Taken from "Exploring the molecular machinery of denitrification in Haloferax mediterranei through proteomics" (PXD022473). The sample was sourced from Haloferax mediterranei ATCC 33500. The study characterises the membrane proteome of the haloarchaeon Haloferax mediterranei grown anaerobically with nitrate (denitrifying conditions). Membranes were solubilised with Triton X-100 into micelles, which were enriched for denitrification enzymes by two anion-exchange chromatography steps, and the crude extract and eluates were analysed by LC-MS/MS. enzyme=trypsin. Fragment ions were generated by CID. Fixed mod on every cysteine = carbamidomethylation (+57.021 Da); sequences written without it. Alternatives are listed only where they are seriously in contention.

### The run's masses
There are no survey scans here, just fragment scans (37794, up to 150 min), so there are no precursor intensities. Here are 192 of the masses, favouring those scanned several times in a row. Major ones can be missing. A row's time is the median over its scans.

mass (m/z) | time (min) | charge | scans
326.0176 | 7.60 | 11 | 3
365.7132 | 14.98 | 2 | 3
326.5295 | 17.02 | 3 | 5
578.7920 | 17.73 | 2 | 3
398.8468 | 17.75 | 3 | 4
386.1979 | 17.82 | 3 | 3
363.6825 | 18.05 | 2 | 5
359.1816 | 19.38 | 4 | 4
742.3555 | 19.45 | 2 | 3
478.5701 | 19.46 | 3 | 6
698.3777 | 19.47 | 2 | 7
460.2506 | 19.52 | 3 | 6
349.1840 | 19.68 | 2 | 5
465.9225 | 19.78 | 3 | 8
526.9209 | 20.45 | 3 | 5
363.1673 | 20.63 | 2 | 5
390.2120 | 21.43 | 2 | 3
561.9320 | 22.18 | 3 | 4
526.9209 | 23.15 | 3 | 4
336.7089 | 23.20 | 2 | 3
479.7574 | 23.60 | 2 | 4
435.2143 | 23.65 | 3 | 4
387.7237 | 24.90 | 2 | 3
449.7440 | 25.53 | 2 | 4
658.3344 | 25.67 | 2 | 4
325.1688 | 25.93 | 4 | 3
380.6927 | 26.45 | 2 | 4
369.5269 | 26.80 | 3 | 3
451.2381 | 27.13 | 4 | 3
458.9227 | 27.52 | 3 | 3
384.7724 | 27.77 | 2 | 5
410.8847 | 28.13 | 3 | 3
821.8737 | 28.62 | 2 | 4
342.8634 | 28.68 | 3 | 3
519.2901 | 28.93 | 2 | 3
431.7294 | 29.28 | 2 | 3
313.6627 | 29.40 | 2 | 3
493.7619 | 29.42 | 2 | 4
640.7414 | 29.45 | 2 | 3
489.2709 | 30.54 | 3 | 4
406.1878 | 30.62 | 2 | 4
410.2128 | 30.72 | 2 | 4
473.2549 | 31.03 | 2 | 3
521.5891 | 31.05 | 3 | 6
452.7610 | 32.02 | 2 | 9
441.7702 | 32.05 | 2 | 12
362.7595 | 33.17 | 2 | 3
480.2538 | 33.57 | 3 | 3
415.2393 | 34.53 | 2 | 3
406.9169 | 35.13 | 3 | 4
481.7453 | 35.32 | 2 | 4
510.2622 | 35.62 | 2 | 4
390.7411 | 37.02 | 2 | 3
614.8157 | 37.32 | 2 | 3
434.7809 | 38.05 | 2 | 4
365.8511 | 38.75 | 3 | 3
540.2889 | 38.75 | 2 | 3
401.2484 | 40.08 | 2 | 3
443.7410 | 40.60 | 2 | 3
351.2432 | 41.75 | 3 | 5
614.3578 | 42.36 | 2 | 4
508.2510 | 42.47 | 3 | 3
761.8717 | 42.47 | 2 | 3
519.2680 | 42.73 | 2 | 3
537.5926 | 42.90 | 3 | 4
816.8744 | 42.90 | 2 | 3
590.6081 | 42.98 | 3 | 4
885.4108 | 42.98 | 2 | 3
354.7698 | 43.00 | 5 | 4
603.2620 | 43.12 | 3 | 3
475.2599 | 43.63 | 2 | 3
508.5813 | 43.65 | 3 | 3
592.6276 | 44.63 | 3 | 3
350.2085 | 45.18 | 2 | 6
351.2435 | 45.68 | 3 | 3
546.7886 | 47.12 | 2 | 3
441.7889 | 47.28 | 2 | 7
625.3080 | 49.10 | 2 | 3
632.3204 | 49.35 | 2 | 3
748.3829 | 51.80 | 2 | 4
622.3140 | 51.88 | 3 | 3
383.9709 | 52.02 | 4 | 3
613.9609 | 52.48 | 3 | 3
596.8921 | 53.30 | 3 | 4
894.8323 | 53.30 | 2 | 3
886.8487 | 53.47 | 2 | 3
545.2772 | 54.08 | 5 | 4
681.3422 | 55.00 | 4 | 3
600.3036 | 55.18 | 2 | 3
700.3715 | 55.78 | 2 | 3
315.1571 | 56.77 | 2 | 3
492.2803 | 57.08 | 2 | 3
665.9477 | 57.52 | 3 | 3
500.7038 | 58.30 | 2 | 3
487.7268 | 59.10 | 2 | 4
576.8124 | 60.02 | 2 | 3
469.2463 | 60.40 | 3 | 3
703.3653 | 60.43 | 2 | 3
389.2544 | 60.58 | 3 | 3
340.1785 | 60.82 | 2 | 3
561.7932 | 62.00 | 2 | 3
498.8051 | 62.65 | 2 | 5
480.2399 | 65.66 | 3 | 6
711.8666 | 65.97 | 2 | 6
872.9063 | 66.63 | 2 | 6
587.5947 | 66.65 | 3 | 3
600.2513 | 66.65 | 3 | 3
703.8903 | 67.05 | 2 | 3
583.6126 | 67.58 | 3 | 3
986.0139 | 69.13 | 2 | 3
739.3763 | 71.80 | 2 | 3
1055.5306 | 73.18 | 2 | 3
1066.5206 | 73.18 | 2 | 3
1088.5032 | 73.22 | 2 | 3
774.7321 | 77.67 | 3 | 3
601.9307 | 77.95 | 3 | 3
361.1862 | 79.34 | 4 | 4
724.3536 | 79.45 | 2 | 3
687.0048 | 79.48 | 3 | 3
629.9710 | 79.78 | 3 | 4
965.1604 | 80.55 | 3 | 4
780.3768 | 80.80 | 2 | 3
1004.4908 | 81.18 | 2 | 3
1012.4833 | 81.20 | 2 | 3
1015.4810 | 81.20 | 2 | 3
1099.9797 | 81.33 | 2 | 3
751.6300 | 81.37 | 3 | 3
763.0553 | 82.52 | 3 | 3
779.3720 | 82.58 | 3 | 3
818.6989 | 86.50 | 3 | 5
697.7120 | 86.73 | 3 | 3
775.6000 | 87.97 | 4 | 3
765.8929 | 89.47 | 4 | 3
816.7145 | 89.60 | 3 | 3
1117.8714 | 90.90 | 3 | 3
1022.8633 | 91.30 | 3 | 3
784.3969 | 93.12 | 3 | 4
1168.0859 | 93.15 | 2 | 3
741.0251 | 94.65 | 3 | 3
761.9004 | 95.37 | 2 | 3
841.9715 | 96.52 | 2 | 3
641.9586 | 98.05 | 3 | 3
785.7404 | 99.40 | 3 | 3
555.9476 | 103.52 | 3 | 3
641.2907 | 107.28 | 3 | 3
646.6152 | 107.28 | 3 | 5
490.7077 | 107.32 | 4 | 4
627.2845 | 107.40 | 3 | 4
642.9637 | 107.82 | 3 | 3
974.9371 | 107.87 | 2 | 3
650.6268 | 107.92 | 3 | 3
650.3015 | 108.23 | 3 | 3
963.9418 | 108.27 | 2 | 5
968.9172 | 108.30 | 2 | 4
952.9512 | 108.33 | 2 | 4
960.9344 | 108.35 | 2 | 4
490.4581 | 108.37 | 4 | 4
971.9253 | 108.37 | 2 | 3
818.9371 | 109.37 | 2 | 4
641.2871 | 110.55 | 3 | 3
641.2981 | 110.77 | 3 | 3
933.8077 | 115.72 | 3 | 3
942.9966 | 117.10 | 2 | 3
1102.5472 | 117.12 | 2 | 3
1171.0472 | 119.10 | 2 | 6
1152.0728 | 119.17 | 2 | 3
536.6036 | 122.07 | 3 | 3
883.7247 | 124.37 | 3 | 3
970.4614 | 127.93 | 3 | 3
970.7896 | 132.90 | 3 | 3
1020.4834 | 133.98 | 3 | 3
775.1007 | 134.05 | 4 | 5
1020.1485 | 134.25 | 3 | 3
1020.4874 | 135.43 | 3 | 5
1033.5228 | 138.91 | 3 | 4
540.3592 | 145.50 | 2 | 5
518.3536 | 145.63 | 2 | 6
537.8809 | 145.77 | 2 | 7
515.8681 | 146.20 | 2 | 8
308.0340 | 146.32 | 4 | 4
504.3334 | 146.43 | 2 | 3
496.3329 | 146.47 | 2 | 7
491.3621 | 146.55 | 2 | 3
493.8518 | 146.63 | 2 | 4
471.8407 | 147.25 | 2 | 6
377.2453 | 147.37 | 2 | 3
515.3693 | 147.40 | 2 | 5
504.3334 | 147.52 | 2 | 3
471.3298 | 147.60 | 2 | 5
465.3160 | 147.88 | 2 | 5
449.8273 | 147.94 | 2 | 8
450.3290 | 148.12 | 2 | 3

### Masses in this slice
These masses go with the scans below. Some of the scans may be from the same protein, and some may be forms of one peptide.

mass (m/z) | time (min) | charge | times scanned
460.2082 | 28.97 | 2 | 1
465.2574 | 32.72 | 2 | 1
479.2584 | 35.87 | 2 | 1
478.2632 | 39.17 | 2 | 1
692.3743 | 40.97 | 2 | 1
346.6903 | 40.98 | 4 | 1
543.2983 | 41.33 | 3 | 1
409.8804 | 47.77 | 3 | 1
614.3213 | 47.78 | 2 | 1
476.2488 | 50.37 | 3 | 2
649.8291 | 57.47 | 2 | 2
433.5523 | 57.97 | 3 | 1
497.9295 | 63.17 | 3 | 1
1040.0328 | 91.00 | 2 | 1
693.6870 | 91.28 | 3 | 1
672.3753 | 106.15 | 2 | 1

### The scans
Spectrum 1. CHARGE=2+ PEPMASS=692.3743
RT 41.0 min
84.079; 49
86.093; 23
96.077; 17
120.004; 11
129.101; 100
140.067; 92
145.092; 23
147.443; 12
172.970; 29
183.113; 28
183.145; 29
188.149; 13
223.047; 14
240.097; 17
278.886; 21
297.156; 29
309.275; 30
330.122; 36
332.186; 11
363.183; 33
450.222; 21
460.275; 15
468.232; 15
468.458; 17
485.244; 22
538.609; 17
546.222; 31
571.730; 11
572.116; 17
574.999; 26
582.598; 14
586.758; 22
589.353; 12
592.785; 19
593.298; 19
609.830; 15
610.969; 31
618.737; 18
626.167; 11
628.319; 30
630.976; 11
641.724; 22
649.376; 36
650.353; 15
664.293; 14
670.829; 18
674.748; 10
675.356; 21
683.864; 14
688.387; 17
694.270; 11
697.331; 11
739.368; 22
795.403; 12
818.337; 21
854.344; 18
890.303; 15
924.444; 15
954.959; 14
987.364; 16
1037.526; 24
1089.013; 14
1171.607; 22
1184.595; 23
Annotated peaks: y6 = 795.403; y7 = 924.444; y8 = 1037.526; y9 = 1184.595; y10(2+) = 628.319; b2-NH3 = 183.113
Interpretation: KAFLEVDDYKR
Match confidence: strong
From: Phosphoesterase (hflC, I3R2N0)

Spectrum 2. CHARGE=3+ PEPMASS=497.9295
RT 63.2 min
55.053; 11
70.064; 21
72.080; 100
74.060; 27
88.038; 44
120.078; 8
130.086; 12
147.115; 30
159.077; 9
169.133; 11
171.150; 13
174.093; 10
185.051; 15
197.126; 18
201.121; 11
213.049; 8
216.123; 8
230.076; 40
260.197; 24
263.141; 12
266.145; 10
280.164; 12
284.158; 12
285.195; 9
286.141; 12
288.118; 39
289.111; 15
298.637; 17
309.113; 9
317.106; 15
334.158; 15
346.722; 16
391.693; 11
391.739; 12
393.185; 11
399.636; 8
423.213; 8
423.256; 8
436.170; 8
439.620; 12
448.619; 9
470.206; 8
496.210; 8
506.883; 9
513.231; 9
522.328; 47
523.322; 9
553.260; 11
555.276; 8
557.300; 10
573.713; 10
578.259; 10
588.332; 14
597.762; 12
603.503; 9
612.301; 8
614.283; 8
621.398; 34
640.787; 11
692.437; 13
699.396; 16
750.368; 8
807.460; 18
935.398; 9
Annotated peaks: y1 = 147.115; y1(2+) = 74.060; y2 = 260.197; y3 = 423.256; y4 = 522.328; y5 = 621.398; y6 = 692.437; y6(2+) = 346.722; y7 = 807.460; y11(2+) = 588.332; b2 = 230.076; b3 = 317.106; b5 = 513.231; b6 = 614.283; y1-NH3 = 130.086; b2-NH3 = 213.049; b5-NH3 = 496.210; a1 = 88.038; a3 = 289.111; internal PV-CO = 169.133; internal PV = 197.126; internal VY = 263.141; internal SPV = 284.158; internal DAV = 286.141; internal TAD = 288.118; internal PVTADA = 555.276; imm. P = 70.064; imm. V = 72.080
Interpretation: DNSPVTADAVVYIK
Match confidence: very strong
From: Phosphoesterase (hflC, I3R2N0)

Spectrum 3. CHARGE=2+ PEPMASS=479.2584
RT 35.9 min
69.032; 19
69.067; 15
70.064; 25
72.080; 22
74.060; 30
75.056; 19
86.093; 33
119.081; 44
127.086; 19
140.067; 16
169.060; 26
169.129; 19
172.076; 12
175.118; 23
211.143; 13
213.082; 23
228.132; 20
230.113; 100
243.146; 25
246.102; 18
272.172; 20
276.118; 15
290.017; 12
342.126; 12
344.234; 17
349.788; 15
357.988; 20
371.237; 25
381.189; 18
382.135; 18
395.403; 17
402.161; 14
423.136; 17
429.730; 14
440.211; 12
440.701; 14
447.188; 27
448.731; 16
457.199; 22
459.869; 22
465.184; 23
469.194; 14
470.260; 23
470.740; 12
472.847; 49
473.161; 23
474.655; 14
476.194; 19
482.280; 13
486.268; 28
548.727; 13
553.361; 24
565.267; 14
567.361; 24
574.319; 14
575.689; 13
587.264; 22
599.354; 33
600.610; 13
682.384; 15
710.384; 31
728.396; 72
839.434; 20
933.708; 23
Annotated peaks: y1 = 175.118; y2 = 272.172; y3 = 371.237; y4 = 486.268; y5 = 599.354; y6 = 728.396; b2 = 230.113; b5 = 587.264; y6-H2O = 710.384; y7-NH3 = 839.434; b3-NH3 = 342.126; a1 = 74.060; precursor-NH3(2+) = 470.740; imm. P = 70.064; imm. V = 72.080; imm. L/I = 86.093
Interpretation: TQT(+27.99)LDVPR
Match confidence: strong
From: Phosphoesterase (hflC, I3R2N0)

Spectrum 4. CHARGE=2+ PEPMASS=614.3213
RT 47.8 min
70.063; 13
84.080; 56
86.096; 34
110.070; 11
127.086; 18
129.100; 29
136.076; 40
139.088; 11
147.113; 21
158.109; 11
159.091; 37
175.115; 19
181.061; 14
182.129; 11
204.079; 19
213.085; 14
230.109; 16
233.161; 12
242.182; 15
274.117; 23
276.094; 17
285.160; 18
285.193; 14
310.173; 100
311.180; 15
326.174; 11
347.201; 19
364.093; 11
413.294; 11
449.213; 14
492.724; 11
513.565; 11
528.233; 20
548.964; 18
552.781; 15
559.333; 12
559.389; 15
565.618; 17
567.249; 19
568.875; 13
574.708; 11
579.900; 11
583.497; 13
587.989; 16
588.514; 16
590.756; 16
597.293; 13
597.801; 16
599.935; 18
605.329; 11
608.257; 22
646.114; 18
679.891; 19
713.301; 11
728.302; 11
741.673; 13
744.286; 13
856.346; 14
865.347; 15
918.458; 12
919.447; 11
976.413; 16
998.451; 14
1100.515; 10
Annotated peaks: y1 = 147.113; y2 = 310.173; b3 = 347.201; b8 = 918.458; b2-H2O = 182.129; imm. K-NH3 = 84.080; imm. L/I = 86.096; imm. Y = 136.076
Interpretation: KAFLEVDDYK
Match confidence: strong
From: Phosphoesterase (hflC, I3R2N0)

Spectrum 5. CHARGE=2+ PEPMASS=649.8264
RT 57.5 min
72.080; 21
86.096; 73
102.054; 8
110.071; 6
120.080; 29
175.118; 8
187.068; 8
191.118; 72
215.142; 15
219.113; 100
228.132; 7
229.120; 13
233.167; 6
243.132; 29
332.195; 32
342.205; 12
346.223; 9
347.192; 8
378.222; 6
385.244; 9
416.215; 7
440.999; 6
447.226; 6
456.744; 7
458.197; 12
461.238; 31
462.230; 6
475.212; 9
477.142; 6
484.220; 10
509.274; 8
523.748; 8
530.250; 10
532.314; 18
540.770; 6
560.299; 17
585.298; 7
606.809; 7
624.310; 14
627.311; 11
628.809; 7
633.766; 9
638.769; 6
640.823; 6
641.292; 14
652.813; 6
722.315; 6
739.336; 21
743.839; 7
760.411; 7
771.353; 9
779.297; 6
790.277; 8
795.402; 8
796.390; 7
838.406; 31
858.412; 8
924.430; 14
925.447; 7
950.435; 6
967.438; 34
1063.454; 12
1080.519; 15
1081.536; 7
Annotated peaks: y1 = 175.118; y2 = 346.223; y3 = 509.274; y4 = 624.310; y5 = 739.336; y6 = 838.406; y7 = 967.438; y7(2+) = 484.220; y8 = 1080.519; y8(2+) = 540.770; b2 = 219.113; b3 = 332.195; b4 = 461.238; b5 = 560.299; y5-NH3 = 722.315; y7-NH3 = 950.435; a2 = 191.118; a5 = 532.314; precursor-H2O(2+) = 640.823; internal EV = 229.120; internal LE = 243.132; imm. V = 72.080; imm. L/I = 86.096; imm. E = 102.054; imm. F = 120.080
Interpretation: AFLEVDDYK(+43.01)R
Match confidence: strong
From: Phosphoesterase (hflC, I3R2N0)

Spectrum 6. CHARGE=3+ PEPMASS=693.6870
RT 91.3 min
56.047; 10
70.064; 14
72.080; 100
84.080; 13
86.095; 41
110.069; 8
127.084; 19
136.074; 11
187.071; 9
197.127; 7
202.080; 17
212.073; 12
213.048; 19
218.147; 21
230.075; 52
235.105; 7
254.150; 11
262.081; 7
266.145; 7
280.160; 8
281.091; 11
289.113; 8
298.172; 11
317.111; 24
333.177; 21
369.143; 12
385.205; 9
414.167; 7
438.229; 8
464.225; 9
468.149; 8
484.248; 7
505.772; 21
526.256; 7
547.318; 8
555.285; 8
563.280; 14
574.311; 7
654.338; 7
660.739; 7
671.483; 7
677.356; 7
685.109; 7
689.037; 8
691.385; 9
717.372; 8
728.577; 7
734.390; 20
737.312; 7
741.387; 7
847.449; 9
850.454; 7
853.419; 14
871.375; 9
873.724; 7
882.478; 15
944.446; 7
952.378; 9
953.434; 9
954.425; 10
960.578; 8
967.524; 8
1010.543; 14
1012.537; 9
Relative to scan 2, this peptide measures about 587.27 Da heavier. Recurring here: scan 2's b2 and b3. Moved by the same mass: that scan's y1 to 734.390 (y6 here), y3 to 1010.543 (y8 here).
Annotated peaks: y2 = 218.147; y3 = 333.177; y4 = 464.225; y5 = 563.280; y6 = 734.390; y8 = 1010.543; y8(2+) = 505.772; b2 = 230.075; b3 = 317.111; b4 = 414.167; b9 = 871.375; y6-NH3 = 717.372; b2-NH3 = 213.048; b10-NH3 = 953.434; a2 = 202.080; a3 = 289.113; internal AD = 187.071; imm. P = 70.064; imm. V = 72.080; imm. K-NH3 = 84.080; imm. L/I = 86.095; imm. Y = 136.074
Interpretation: DNSPVTADAVVYIK(+43.01)VMDAK
Match confidence: strong
From: Phosphoesterase (hflC, I3R2N0)

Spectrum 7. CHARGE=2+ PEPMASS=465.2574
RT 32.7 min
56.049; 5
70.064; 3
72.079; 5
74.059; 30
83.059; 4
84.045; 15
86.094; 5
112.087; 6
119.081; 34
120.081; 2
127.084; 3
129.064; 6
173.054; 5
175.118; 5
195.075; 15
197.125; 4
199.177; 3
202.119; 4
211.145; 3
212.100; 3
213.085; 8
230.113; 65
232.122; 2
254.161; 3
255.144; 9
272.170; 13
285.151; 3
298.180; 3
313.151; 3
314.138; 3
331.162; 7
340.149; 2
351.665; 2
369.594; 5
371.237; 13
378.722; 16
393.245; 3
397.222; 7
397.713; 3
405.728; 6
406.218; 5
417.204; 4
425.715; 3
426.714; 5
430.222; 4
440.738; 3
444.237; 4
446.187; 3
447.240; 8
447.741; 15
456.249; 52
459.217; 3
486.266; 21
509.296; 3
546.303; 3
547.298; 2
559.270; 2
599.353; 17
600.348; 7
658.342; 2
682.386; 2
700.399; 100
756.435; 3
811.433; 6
Compared with scan 3, this peptide measures about 28.00 Da lighter. Shared peaks include that scan's b2, y1, y2, y3, y4 and y5. Moved by the same mass: that scan's b5 to 559.270, y6 to 700.399.
Annotated peaks: y1 = 175.118; y2 = 272.170; y3 = 371.237; y4 = 486.266; y5 = 599.353; y6 = 700.399; b2 = 230.113; b3 = 331.162; b4 = 444.237; b5 = 559.270; b6 = 658.342; y2-H2O = 254.161; y2-NH3 = 255.144; y6-H2O = 682.386; y7-NH3 = 811.433; y7-H2O(2+) = 405.728; y7-NH3(2+) = 406.218; b2-H2O = 212.100; b2-NH3 = 213.085; b3-H2O = 313.151; b3-NH3 = 314.138; a1 = 74.059; a2 = 202.119; precursor-H2O(2+) = 456.249; imm. P = 70.064; imm. V = 72.079; imm. Q-NH3 = 84.045; imm. L/I = 86.094; imm. R-NH3 = 112.087
Interpretation: TQTLDVPR
Match confidence: very strong
From: Phosphoesterase (hflC, I3R2N0)

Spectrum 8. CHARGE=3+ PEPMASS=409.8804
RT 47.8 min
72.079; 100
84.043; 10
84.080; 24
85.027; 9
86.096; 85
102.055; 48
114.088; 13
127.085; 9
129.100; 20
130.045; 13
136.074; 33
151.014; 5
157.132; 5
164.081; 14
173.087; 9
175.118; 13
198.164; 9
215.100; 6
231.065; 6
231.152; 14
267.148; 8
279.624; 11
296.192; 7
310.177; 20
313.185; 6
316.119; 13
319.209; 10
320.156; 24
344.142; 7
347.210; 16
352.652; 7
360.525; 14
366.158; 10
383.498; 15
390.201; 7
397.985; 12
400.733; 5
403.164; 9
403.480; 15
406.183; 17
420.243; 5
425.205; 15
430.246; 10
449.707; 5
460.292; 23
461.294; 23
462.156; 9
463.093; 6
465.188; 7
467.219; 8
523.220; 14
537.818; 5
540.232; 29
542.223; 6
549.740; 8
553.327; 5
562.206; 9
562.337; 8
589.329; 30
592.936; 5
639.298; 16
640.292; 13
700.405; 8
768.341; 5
Annotated peaks: y2 = 310.177; y3 = 425.205; y4 = 540.232; y5 = 639.298; y5(2+) = 320.156; y6 = 768.341; b3 = 347.210; b4 = 460.292; b5 = 589.329; a3 = 319.209; internal FLE = 390.201; imm. V = 72.079; imm. E-H2O = 84.043; imm. K-NH3 = 84.080; imm. L/I = 86.096; imm. E = 102.055; imm. Y = 136.074
Interpretation: KAFLEVDDYK
Match confidence: very strong
From: Phosphoesterase (hflC, I3R2N0)

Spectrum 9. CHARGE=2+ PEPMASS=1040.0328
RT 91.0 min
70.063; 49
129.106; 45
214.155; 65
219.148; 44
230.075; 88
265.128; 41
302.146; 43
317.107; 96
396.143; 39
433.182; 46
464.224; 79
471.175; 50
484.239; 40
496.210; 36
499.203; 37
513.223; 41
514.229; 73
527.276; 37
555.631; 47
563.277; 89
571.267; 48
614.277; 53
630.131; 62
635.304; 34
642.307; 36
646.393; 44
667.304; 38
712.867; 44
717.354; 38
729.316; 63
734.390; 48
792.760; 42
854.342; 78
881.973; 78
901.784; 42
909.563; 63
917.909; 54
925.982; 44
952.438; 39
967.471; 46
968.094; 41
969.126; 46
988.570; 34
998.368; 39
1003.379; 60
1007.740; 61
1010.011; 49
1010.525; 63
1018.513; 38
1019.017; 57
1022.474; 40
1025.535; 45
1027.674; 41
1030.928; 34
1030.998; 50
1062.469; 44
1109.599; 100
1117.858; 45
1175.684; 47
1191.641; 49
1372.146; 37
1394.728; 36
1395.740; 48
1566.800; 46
The same neutral mass as scan 6, in a different charge state and at about the same time. The peaks in common include scan 6's b2, b3, y4, y5, y6 and y8.
Annotated peaks: y4 = 464.224; y5 = 563.277; y6 = 734.390; y8 = 1010.525; y9 = 1109.599; y12 = 1394.728; y14 = 1566.800; y16(2+) = 881.973; b2 = 230.075; b3 = 317.107; b5 = 513.223; b6 = 614.277; y6-NH3 = 717.354; y10-NH3 = 1191.641; b4-H2O = 396.143; b5-NH3 = 496.210; b7-H2O = 667.304; b9-NH3 = 854.342; b10-H2O = 952.438; precursor-H2O(2+) = 1030.998; internal PVTAD = 484.239; imm. P = 70.063; y12 iso1 = 1395.740
Interpretation: DNSPVTADAVVYIK(+43.01)VMDAK
Match confidence: moderate
Also possible: DNSPVTADAVVYIKVMDAK(+43.01) (very weak)
From: Phosphoesterase (hflC, I3R2N0)

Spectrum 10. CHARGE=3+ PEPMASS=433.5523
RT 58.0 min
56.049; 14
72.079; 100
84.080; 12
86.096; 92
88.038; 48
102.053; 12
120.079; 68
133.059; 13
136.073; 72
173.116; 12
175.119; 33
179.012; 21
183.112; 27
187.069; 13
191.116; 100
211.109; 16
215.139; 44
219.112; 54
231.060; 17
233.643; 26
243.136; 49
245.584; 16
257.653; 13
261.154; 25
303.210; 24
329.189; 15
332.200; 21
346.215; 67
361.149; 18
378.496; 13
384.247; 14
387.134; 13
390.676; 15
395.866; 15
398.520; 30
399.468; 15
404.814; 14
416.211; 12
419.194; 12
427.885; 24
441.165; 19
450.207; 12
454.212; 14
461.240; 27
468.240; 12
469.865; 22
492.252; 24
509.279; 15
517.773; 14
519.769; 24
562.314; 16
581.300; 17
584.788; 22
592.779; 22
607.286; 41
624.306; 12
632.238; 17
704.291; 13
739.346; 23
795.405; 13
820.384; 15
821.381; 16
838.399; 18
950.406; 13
Same neutral mass as scan 5, at another charge. Recurring here: that scan's b3, b4, y1, y2, y3, y4, y5 and y6.
Annotated peaks: y1 = 175.119; y2 = 346.215; y3 = 509.279; y4 = 624.306; y5 = 739.346; y6 = 838.399; b2 = 219.112; b3 = 332.200; b4 = 461.240; y2-NH3 = 329.189; y3-NH3 = 492.252; y4-NH3 = 607.286; y6-H2O = 820.384; y6-NH3 = 821.381; y7-NH3 = 950.406; a2 = 191.116; internal DD = 231.060; imm. V = 72.079; imm. L/I = 86.096; imm. D = 88.038; imm. E = 102.053; imm. F = 120.079; imm. Y = 136.073
Interpretation: AFLEVDDYK(+43.01)R
Match confidence: strong
From: Phosphoesterase (hflC, I3R2N0)

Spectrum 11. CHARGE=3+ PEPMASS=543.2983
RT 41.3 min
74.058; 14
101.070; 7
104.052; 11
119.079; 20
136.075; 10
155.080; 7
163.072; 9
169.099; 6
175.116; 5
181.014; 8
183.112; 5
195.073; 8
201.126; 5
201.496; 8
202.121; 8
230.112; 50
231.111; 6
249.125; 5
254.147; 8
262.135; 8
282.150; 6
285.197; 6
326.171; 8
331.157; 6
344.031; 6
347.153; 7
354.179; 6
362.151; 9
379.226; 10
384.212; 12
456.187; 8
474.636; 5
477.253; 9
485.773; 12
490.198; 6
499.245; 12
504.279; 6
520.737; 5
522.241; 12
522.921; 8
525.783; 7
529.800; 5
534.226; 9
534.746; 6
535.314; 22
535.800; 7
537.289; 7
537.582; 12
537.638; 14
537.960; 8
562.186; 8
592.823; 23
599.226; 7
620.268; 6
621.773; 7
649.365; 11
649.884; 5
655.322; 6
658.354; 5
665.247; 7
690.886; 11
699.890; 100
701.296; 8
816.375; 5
Compared with scan 7, the neutral mass is about 698.37 Da heavier. Recurring here: that scan's b2, b3, b6 and y1.
Annotated peaks: y1 = 175.116; y8(2+) = 485.773; y9(2+) = 535.314; y10(2+) = 592.823; y11(2+) = 649.365; y12(2+) = 699.890; b2 = 230.112; b3 = 331.157; b6 = 658.354; y8-NH3(2+) = 477.253; y12-H2O(2+) = 690.886; a2 = 202.121; precursor-H2O(3+) = 537.289; imm. Q = 101.070
Interpretation: TQTLDVPRQEAITR
Match confidence: strong
From: Phosphoesterase (hflC, I3R2N0)

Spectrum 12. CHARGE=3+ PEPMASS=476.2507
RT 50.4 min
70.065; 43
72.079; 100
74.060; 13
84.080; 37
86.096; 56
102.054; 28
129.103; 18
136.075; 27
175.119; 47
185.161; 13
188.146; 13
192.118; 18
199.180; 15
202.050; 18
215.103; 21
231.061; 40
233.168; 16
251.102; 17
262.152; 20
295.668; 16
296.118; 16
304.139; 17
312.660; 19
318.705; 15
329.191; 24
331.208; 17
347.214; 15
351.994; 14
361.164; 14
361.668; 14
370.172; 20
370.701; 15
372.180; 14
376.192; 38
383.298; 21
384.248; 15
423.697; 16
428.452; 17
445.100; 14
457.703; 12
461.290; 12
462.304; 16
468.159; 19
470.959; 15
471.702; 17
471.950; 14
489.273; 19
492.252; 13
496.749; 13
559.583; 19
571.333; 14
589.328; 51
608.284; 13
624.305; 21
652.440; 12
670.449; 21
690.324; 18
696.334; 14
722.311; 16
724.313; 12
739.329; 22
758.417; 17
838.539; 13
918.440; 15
Against scan 5, the neutral mass is about 128.09 Da heavier. The peaks in common include that scan's y1, y4 and y5. Shifted by that mass: scan 5's b2 to 347.214 (b3 here), b4 to 589.328 (b5 here).
Annotated peaks: y1 = 175.119; y4 = 624.305; y4(2+) = 312.660; y5 = 739.329; y5(2+) = 370.172; b3 = 347.214; b5 = 589.328; b8 = 918.440; y2-NH3 = 329.191; y3-NH3 = 492.252; y4-NH3(2+) = 304.139; y5-NH3 = 722.311; y5-H2O(2+) = 361.164; b5-H2O = 571.333; imm. V = 72.079; imm. K-NH3 = 84.080; imm. L/I = 86.096; imm. E = 102.054; imm. Y = 136.075
Interpretation: KAFLEVDDYK(+43.01)R
Match confidence: strong
From: Phosphoesterase (hflC, I3R2N0)

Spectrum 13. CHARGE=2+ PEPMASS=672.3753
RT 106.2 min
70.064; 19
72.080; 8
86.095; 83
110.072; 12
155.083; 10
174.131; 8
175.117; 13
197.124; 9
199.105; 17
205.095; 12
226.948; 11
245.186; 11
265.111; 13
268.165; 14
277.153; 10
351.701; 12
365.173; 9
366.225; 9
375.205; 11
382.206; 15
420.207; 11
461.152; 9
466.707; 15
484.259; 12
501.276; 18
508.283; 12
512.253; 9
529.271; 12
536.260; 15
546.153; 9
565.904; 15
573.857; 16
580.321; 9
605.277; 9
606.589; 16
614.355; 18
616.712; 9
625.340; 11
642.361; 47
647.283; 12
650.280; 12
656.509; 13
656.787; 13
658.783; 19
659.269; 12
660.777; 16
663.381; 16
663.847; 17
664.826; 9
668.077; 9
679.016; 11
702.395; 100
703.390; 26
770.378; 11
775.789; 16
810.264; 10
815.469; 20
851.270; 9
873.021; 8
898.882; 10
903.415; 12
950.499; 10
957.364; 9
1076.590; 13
Annotated peaks: y1 = 175.117; y4 = 508.283; y6 = 702.395; y6(2+) = 351.701; y7 = 815.469; y9 = 1076.590; b2 = 155.083; b3 = 268.165; b4 = 382.206; b5 = 529.271; b6 = 642.361; b5-NH3 = 512.253; b6-NH3 = 625.340; precursor-H2O(2+) = 663.381; internal INF = 375.205; imm. P = 70.064; imm. V = 72.080; imm. L/I = 86.095
Interpretation: PGINFIPPFVSR
Match confidence: very strong
From: Phosphoesterase (hflC, I3R2N0)

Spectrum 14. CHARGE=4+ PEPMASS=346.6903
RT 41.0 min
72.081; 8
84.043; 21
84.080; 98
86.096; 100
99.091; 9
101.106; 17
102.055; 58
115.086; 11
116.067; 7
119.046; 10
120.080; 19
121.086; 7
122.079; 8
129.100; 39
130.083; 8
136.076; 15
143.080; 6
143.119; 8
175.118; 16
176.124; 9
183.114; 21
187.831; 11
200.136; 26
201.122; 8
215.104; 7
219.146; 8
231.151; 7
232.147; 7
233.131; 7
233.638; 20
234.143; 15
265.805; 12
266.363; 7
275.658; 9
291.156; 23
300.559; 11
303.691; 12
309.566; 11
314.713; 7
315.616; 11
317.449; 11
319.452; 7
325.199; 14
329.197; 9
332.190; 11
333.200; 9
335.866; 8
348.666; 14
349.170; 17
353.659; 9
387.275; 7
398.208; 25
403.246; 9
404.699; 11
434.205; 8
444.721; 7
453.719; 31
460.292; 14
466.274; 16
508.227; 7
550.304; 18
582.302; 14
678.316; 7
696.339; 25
Compared with scan 12, the neutral mass is about 43.00 Da lighter. Recurring here: that scan's y1. Shifted by that mass, divided by the ion's charge: that scan's y4(2+) to 291.156, y5 to 696.339, y5(2+) to 348.666.
Annotated peaks: y1 = 175.118; y3 = 466.274; y3(2+) = 233.638; y4(2+) = 291.156; y5 = 696.339; y5(2+) = 348.666; y6(2+) = 398.208; y6(3+) = 265.805; b2 = 200.136; b4 = 460.292; y5-H2O = 678.316; y7-H2O(2+) = 453.719; b2-NH3 = 183.114; b3-H2O = 329.197; a1 = 101.106; internal VD = 215.104; imm. V = 72.081; imm. E-H2O = 84.043; imm. K-NH3 = 84.080; imm. L/I = 86.096; imm. E = 102.055; imm. F = 120.080; imm. Y = 136.076
Interpretation: KAFLEVDDYKR
Match confidence: very strong
From: Phosphoesterase (hflC, I3R2N0)

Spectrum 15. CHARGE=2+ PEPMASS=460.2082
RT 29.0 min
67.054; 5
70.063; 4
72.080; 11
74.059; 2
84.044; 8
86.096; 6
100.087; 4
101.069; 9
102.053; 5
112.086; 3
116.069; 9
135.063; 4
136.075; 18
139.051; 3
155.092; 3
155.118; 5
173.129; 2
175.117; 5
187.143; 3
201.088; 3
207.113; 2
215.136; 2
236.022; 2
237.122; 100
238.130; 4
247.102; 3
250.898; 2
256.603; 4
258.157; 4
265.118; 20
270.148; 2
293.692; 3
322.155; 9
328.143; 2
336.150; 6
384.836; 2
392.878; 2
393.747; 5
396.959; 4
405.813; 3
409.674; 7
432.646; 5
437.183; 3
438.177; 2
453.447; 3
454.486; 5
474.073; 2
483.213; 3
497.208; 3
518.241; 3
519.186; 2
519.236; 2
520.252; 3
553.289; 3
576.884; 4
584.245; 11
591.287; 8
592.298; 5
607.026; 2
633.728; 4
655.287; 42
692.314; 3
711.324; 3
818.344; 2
Annotated peaks: y1 = 175.117; y2 = 322.155; y3 = 437.183; y4 = 584.245; y5 = 655.287; y5(2+) = 328.143; y6 = 818.344; y6(2+) = 409.674; b2 = 265.118; b3 = 336.150; b4 = 483.213; y5-CH4SO = 591.287; b2-H2O = 247.102; a1 = 74.059; a2 = 237.122; imm. R-NH3 = 112.086; imm. Y = 136.075
Interpretation: TYAFDM(+15.99)R
Match confidence: strong
From: Phosphoesterase (hflC, I3R2N0)

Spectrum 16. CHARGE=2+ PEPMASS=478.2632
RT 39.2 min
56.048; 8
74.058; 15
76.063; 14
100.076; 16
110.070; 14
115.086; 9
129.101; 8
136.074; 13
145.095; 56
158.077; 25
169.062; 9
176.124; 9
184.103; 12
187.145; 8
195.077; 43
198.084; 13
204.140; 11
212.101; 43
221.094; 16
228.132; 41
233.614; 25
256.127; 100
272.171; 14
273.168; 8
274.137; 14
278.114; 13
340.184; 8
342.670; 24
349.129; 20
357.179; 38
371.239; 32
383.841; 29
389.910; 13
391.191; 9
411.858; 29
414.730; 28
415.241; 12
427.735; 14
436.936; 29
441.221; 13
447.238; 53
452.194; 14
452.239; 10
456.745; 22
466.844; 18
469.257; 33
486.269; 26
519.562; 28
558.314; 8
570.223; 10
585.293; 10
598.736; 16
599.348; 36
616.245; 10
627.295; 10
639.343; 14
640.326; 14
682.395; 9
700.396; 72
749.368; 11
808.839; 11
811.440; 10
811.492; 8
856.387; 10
Against scan 7, this peptide measures about 26.01 Da heavier. Shared peaks include scan 7's y2, y3, y4, y5 and y6. Moved by the same mass: that scan's b2 to 256.127, b3 to 357.179, b5 to 585.293.
Annotated peaks: y2 = 272.171; y3 = 371.239; y4 = 486.269; y5 = 599.348; y6 = 700.396; y7(2+) = 414.730; b2 = 256.127; b3 = 357.179; b5 = 585.293; y6-H2O = 682.395; y7-NH3 = 811.440; a1 = 100.076; a2 = 228.132; precursor-H2O(2+) = 469.257
Interpretation: (+26.02)-TQTLDVPR
Match confidence: strong
From: Phosphoesterase (hflC, I3R2N0)

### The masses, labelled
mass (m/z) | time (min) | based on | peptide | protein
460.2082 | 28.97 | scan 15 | TYAFDM(+15.99)R | hflC
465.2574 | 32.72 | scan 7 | TQTLDVPR | hflC
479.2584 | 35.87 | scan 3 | TQT(+27.99)LDVPR | hflC
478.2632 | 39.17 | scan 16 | (+26.02)-TQTLDVPR | hflC
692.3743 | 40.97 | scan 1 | KAFLEVDDYKR | hflC
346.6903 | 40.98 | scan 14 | KAFLEVDDYKR | hflC
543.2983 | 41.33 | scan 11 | TQTLDVPRQEAITR | hflC
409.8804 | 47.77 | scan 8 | KAFLEVDDYK | hflC
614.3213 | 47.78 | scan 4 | KAFLEVDDYK | hflC
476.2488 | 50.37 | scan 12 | KAFLEVDDYK(+43.01)R | hflC
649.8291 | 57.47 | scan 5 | AFLEVDDYK(+43.01)R | hflC
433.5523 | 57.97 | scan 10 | AFLEVDDYK(+43.01)R | hflC
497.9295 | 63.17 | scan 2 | DNSPVTADAVVYIK | hflC
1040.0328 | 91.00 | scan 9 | DNSPVTADAVVYIK(+43.01)VMDAK (site uncertain) | hflC
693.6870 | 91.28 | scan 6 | DNSPVTADAVVYIK(+43.01)VMDAK | hflC
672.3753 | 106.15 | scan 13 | PGINFIPPFVSR | hflC

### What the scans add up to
- Scans 1, 2, 3, 4, 5, 6, 7, 8, 9, 10, 11, 12, 13, 14, 15 and 16: 9 peptides of Phosphoesterase (hflC, I3R2N0). These scans cover residues 56-118 of its 426 residues.